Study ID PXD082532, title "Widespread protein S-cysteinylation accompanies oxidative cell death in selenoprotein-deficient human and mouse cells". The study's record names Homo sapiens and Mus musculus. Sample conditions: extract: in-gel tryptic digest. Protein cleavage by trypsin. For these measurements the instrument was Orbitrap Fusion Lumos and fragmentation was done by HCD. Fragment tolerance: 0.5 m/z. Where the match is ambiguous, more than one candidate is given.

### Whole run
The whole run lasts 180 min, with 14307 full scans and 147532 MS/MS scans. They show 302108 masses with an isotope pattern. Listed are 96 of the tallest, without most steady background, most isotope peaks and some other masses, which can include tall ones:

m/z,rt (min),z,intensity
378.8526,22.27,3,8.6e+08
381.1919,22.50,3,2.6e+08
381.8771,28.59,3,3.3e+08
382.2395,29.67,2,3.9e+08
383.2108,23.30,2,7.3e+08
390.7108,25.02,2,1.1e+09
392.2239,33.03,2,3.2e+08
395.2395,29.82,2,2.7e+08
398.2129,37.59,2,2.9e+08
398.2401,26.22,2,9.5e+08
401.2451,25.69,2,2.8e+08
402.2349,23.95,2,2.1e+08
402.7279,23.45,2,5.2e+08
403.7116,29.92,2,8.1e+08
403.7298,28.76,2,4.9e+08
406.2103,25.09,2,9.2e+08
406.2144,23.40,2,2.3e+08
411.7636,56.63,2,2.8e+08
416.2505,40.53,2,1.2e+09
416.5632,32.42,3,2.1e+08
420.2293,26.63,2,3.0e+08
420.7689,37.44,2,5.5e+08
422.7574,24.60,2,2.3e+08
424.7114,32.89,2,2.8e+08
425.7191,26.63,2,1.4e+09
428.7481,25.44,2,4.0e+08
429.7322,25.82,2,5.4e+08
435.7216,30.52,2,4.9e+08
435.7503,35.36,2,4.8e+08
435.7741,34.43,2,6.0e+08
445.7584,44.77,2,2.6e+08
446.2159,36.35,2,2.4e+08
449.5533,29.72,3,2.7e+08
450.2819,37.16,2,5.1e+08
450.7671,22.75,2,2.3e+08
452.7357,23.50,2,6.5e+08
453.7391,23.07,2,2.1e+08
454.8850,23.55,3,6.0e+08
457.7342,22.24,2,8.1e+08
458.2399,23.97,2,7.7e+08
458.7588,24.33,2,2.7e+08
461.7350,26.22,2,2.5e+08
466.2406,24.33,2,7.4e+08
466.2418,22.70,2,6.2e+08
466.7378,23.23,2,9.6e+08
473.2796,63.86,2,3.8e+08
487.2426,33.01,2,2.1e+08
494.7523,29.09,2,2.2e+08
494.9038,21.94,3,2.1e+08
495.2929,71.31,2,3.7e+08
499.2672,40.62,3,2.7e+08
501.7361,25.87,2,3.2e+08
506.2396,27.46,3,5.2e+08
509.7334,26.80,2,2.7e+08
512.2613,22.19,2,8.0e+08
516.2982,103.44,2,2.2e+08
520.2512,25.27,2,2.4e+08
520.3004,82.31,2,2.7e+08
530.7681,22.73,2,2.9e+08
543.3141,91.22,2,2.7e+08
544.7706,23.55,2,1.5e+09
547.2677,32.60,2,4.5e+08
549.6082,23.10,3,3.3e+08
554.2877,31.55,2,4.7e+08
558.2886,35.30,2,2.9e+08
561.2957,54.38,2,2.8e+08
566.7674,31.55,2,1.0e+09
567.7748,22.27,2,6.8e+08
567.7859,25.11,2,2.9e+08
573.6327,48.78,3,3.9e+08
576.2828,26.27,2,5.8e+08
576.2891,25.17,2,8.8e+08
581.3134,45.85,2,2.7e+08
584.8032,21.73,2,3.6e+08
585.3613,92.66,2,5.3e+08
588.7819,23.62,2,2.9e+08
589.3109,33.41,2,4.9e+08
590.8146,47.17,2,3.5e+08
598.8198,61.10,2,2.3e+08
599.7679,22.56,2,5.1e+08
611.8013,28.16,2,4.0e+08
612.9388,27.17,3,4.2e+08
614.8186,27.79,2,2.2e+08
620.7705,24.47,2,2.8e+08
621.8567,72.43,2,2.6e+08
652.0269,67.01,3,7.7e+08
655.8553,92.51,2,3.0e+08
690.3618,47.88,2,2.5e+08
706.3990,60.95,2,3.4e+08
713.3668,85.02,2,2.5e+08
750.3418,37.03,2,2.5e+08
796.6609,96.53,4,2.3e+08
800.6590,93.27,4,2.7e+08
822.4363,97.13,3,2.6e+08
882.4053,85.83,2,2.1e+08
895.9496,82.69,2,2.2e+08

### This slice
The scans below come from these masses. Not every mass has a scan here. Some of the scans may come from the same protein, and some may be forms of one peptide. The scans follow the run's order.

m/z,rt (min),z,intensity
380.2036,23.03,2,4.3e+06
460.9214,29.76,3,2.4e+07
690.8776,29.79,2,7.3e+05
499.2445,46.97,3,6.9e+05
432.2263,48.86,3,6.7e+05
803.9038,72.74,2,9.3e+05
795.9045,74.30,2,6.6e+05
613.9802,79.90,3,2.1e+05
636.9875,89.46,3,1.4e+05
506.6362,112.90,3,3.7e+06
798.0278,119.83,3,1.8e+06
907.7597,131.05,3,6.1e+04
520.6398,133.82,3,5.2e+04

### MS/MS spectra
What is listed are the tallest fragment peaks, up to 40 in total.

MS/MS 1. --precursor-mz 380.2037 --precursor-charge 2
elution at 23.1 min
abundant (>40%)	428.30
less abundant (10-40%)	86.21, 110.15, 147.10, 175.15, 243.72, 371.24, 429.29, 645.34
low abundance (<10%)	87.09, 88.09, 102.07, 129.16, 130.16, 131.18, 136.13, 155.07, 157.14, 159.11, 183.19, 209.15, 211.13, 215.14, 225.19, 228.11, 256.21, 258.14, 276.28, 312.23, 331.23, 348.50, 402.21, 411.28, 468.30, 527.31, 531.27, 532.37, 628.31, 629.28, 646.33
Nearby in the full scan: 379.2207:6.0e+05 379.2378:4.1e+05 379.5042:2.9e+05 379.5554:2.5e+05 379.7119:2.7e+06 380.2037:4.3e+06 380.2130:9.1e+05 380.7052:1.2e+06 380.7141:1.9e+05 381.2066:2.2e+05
Assignment: NLGSGSPK (80%)
Ion assignments: 86.21 immonium L/I | 645.34 y(7) | 371.24 precursor-H2O^2+ | 147.10 y(1) | 129.16 y(1)-H2O | 628.31 y(7)-NH3 | 646.33 y(7) isotope | 411.28 b(5)-H2O | 331.23 y(3) | 228.11 b(2) | 211.13 b(2)-NH3

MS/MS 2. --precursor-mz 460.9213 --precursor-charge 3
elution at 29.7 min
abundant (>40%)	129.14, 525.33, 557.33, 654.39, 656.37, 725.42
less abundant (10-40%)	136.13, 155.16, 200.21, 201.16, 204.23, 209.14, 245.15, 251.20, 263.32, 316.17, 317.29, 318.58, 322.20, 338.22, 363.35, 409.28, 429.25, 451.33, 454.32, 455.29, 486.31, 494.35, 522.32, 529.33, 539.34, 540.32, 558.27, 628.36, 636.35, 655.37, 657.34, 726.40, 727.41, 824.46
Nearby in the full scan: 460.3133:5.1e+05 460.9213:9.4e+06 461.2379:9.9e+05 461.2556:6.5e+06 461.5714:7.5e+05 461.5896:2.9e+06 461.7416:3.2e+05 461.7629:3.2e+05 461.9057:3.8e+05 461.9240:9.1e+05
Assignment: KLDEAVAEAHLGK (99%)
Ion assignments: 725.42 y(7) | 557.33 b(5) | 129.14 y(1)-H2O | 654.39 y(6) | 525.33 y(5) | 656.37 b(6) | 726.40 y(7) isotope | 317.29 y(3) | 454.32 y(4) | 486.31 b(4) | 558.27 b(5) isotope | 363.35 y(7)^2+ | 529.33 a(5) | 540.32 b(5)-NH3 | 824.46 y(8) | 204.23 y(2) | 655.37 y(6) isotope | 539.34 b(5)-H2O | 263.32 y(5)^2+ | 657.34 b(6) isotope | 636.35 y(6)-H2O

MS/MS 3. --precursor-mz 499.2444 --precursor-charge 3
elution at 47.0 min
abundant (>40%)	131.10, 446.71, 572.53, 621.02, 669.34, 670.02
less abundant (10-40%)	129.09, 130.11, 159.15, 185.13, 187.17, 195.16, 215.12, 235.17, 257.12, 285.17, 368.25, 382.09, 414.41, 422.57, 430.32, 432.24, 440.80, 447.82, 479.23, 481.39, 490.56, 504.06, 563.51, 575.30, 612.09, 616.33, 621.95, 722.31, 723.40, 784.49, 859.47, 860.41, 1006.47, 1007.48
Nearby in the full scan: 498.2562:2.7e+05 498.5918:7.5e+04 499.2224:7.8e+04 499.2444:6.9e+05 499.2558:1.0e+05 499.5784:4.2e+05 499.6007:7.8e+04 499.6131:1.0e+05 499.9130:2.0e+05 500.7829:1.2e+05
Assignment: GTPGVAGPSGEPGMPGK (50%)
Ion assignments: 621.02 y(14)^2+ | 446.71 b(11)-H2O^2+ | 131.10 a(2) | 669.34 y(15)^2+ | 859.47 y(9) | 159.15 b(2) | 285.17 a(4) | 129.09 y(1)-H2O | 504.06 b(12)^2+ | 432.24 y(4) | 479.23 y(10)^2+ | 860.41 y(9) isotope | 430.32 y(9)^2+

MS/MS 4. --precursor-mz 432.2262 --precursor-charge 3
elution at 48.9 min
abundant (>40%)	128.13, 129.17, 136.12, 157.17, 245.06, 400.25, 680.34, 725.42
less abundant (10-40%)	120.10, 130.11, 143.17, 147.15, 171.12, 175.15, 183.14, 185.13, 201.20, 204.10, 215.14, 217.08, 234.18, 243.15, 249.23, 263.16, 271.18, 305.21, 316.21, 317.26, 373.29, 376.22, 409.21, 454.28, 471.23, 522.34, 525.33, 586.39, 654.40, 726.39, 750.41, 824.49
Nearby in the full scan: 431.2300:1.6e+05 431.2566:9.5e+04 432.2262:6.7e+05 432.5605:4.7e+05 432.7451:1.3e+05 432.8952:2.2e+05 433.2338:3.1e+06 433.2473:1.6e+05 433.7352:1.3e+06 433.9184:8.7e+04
Compared with scan 2, this peptide measures about 86.09 Da lighter. The peaks in common include that scan's y(2), y(3), y(4), y(5), y(5)^2+, y(6), y(7) and y(8). Shifted by that mass: scan 2's b(4) to 400.25 (b(3) here), b(5) to 471.23 (b(4) here).
Assignment: (ac)-LDEAVAEAHLGK (85%)
Ion assignments: 128.13 a(1) | 136.12 b(2)^2+ | 725.42 y(7) | 400.25 b(3) | 271.18 b(2) | 147.15 y(1) | 471.23 b(4) | 525.33 y(5) | 317.26 y(3) | 654.40 y(6) | 454.28 y(4) | 824.49 y(8) | 726.39 y(7) isotope | 263.16 y(5)^2+ | 243.15 a(2) | 204.10 y(2)

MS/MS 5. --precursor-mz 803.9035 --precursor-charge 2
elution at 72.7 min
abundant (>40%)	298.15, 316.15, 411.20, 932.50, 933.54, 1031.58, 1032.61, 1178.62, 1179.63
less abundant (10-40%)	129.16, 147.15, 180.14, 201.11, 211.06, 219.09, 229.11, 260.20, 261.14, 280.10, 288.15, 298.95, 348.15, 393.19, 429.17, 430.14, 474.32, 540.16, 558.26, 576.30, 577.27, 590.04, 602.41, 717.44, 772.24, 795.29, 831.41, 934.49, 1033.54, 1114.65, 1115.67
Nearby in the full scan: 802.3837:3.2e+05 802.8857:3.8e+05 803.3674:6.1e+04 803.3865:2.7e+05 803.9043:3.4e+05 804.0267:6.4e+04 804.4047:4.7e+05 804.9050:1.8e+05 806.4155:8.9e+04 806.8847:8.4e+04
Assignment: (ac)-DASLM(ox)VTNDGATILK (75%)
Ion assignments: 932.50 y(9) | 1031.58 y(10) | 1032.61 y(10) isotope | 298.15 b(3)-H2O | 1178.62 y(11) | 316.15 b(3) | 933.54 y(9) isotope | 1179.63 y(11) isotope | 411.20 b(4)-H2O | 201.11 a(2) | 429.17 b(4) | 831.41 y(8) | 260.20 y(2) | 576.30 b(5) | 229.11 b(2) | 147.15 y(1) | 211.06 b(2)-H2O | 602.41 y(6) | 558.26 b(5)-H2O | 474.32 y(4) | 717.44 y(7) | 590.04 y(11)^2+ | 129.16 y(1)-H2O | 288.15 a(3) | 430.14 b(4) isotope | 577.27 b(5) isotope

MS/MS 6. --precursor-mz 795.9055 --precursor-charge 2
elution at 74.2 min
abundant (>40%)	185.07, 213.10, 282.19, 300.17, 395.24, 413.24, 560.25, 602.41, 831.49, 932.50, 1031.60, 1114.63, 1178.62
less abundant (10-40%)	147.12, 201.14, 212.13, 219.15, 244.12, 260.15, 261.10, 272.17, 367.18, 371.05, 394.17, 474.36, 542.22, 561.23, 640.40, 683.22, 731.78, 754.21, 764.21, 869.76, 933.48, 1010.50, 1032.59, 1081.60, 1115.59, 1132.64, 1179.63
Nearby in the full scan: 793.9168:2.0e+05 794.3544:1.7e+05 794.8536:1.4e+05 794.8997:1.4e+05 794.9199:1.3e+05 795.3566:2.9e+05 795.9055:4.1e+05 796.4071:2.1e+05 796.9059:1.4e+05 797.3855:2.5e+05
Assignment: (+26)-DASLM(ox)VTNDGATILK (85%)
Ion assignments: 932.50 y(9) | 1031.60 y(10) | 282.19 b(3)-H2O | 300.17 b(3) | 560.25 b(5) | 213.10 b(2) | 395.24 b(4)-H2O | 185.07 a(2) | 413.24 b(4) | 1178.62 y(11) | 602.41 y(6) | 831.49 y(8) | 933.48 y(9) isotope | 1032.59 y(10) isotope | 147.12 y(1) | 1179.63 y(11) isotope | 272.17 a(3) | 260.15 y(2) | 561.23 b(5) isotope | 542.22 b(5)-H2O | 474.36 y(4)

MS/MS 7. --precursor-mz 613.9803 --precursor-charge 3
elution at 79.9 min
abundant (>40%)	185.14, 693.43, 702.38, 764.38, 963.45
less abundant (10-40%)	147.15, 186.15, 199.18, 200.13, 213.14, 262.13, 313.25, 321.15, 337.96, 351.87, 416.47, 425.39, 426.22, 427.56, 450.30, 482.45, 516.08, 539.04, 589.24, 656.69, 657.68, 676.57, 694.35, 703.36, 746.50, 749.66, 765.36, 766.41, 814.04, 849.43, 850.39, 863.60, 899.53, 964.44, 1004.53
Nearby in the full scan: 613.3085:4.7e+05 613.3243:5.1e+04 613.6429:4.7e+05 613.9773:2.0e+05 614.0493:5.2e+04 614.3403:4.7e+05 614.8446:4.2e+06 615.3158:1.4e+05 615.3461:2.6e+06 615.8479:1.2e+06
Assignment: (ac)-FRQDLM(ox)NIAGTTLSSK (85%)
Ion assignments: 764.38 y(8) | 963.45 b(7) | 702.38 b(5) | 693.43 y(7) | 425.39 b(6)^2+ | 765.36 y(8) isotope | 849.43 b(6) | 964.44 b(7) isotope | 351.87 b(5)^2+ | 589.24 b(4) | 147.15 y(1) | 321.15 y(3) | 703.36 b(5) isotope | 850.39 b(6) isotope | 694.35 y(7) isotope | 482.45 b(7)^2+ | 539.04 b(8)^2+

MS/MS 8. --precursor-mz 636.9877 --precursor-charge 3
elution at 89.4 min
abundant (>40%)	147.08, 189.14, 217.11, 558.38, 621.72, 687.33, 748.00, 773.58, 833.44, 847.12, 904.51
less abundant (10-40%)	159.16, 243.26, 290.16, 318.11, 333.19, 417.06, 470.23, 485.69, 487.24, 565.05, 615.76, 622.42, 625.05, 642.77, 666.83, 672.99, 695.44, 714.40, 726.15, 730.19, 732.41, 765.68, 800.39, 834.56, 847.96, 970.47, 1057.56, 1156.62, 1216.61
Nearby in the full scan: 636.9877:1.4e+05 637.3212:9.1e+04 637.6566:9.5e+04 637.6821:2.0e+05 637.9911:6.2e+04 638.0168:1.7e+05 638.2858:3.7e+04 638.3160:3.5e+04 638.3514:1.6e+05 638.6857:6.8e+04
Assignment: no confident match

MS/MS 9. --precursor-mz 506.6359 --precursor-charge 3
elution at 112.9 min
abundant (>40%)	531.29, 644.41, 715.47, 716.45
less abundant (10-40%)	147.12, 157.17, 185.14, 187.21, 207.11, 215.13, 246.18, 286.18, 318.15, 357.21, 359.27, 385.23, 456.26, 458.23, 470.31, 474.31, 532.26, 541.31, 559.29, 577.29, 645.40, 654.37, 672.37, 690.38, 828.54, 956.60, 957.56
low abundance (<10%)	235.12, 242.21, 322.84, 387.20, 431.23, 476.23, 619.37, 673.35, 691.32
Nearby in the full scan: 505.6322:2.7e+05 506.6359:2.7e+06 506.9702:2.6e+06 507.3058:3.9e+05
Assignment: LTSFIGAIAIGDLVK (99%)
Ion assignments: 715.47 y(7) | 531.29 y(5) | 644.41 y(6) | 716.45 y(7) isotope | 532.26 y(5) isotope | 645.40 y(6) isotope | 690.38 b(7) | 672.37 b(7)-H2O | 956.60 y(10) | 359.27 y(3) | 215.13 b(2) | 187.21 a(2) | 246.18 y(2) | 828.54 y(8) | 147.12 y(1) | 456.26 y(4)-H2O | 474.31 y(4) | 673.35 b(7)-H2O isotope | 619.37 b(6) | 691.32 b(7) isotope | 431.23 b(4)-H2O | 322.84 y(6)^2+

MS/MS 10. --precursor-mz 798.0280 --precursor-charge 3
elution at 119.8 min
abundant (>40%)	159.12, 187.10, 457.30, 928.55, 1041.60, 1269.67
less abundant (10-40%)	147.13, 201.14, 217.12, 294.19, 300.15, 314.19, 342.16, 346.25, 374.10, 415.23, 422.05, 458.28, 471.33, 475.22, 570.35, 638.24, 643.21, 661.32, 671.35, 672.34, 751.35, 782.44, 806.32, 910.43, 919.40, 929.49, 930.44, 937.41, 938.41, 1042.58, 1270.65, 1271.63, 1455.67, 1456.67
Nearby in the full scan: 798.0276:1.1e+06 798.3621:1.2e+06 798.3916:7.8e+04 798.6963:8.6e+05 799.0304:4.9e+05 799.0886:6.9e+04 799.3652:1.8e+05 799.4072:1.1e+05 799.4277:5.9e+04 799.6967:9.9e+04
Assignment: GETDEEYLWC(nem)IEQTLYFK (99%)
Ion assignments: 159.12 immonium W | 928.55 y(7) | 457.30 y(3) | 1269.67 y(9) | 1041.60 y(8) | 187.10 b(2) | 1270.65 y(9) isotope | 294.19 y(2) | 929.49 y(7) isotope | 1042.58 y(8) isotope | 671.35 y(5) | 147.13 y(1) | 1455.67 y(10) | 910.43 y(7)-H2O | 570.35 y(4) | 919.40 b(8)-H2O | 937.41 b(8) | 806.32 b(7)-H2O | 458.28 y(3) isotope | 661.32 b(6) | 1456.67 y(10) isotope | 672.34 y(5) isotope | 782.44 y(6)-NH3 | 643.21 b(6)-H2O

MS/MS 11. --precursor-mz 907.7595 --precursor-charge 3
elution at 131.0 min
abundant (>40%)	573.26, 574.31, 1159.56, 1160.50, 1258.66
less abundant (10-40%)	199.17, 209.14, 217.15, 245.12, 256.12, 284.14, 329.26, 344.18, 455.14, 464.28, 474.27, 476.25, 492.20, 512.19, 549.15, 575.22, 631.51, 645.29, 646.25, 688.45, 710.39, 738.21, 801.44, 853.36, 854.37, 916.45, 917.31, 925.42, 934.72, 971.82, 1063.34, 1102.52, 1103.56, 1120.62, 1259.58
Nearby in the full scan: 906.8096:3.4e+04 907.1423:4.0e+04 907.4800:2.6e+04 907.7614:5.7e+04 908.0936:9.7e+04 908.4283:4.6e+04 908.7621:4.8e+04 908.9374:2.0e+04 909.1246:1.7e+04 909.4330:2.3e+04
Assignment: Q(deam)PPWC(nem)DPLGPFVVGGEDLDPFGPR (90%)
Ion assignments: 573.26 y(5) | 1159.56 y(11) | 1160.50 y(11) isotope | 574.31 y(5) isotope | 1258.66 y(12) | 1102.52 y(10) | 853.36 b(6) | 1259.58 y(12) isotope | 738.21 b(5) | 916.45 y(8) | 688.45 y(6) | 1103.56 y(10) isotope | 1120.62 b(9) | 492.20 b(4)-H2O | 917.31 y(8) isotope | 329.26 y(3) | 1063.34 b(8) | 209.14 b(2)-H2O | 476.25 y(4) | 854.37 b(6) isotope | 199.17 a(2)

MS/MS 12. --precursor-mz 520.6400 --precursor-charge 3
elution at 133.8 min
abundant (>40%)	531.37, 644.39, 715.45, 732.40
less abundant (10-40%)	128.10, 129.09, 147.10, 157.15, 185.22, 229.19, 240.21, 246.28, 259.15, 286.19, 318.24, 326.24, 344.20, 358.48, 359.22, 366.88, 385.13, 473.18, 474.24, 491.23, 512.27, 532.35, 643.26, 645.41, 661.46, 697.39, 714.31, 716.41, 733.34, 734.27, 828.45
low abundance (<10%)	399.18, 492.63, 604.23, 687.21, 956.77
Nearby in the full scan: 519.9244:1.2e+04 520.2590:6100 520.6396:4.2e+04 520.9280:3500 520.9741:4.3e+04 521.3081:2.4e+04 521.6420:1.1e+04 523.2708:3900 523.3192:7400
Relative to scan 9, this peptide measures about 42.01 Da heavier. The peaks in common include that scan's y(1), y(3), y(4), y(5), y(6), y(7) and y(8). Shifted by that mass: scan 9's b(6) to 661.46, b(7) to 732.40.
Assignment: (ac)-LTSFIGAIAIGDLVK (85%)
Ion assignments: 715.45 y(7) | 644.39 y(6) | 531.37 y(5) | 732.40 b(7) | 716.41 y(7) isotope | 661.46 b(6) | 326.24 b(3)-H2O | 358.48 y(7)^2+ | 733.34 b(7) isotope | 532.35 y(5) isotope | 491.23 b(4) | 129.09 y(1)-H2O or b(2)^2+ | 828.45 y(8) | 645.41 y(6) isotope | 643.26 b(6)-H2O or y(13)-H2O^2+ | 474.24 y(4) | 128.10 a(1) | 366.88 b(7)^2+ | 229.19 a(2) or y(2)-NH3 | 147.10 y(1) | 473.18 b(4)-H2O | 359.22 y(3) | 697.39 y(7)-H2O | 246.28 y(2) or b(4)^2+ | 344.20 b(3) | 604.23 b(5)

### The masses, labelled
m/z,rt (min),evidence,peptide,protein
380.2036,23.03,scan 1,NLGSGSPK (uncertain),-
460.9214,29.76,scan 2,KLDEAVAEAHLGK,AHCY
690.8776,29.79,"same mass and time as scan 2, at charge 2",KLDEAVAEAHLGK,AHCY
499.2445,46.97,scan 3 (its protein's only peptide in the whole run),GTPGVAGPSGEPGMPGK (only a guess),"COL9A3, if the peptide is right (rests on one peptide)"
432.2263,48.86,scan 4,(ac)-LDEAVAEAHLGK,AHCY
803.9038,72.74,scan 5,(ac)-DASLM(ox)VTNDGATILK (uncertain),"CCT2, if the peptide is right"
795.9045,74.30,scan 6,(+26)-DASLM(ox)VTNDGATILK,CCT2
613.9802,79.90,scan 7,(ac)-FRQDLM(ox)NIAGTTLSSK,CCT2
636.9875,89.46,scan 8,unlabelled,-
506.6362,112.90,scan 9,LTSFIGAIAIGDLVK,CCT2
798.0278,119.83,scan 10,GETDEEYLWC(nem)IEQTLYFK,AHCY
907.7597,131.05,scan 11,Q(deam)PPWC(nem)DPLGPFVVGGEDLDPFGPR,PSMF1
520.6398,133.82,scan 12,(ac)-LTSFIGAIAIGDLVK,CCT2

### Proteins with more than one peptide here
- Scans 2, 4 and 10: 3 peptides of Adenosylhomocysteinase (AHCY, P23526, Homo sapiens). These scans cover residues 104-121 and 389-401 of its 432 residues.
- Scans 6, 7, 9 and 12: 3 peptides of T-complex protein 1 subunit beta (CCT2, P78371, Homo sapiens). These scans cover residues 26-40, 58-72 and 155-170 of its 535 residues. Scan 5 may belong here too.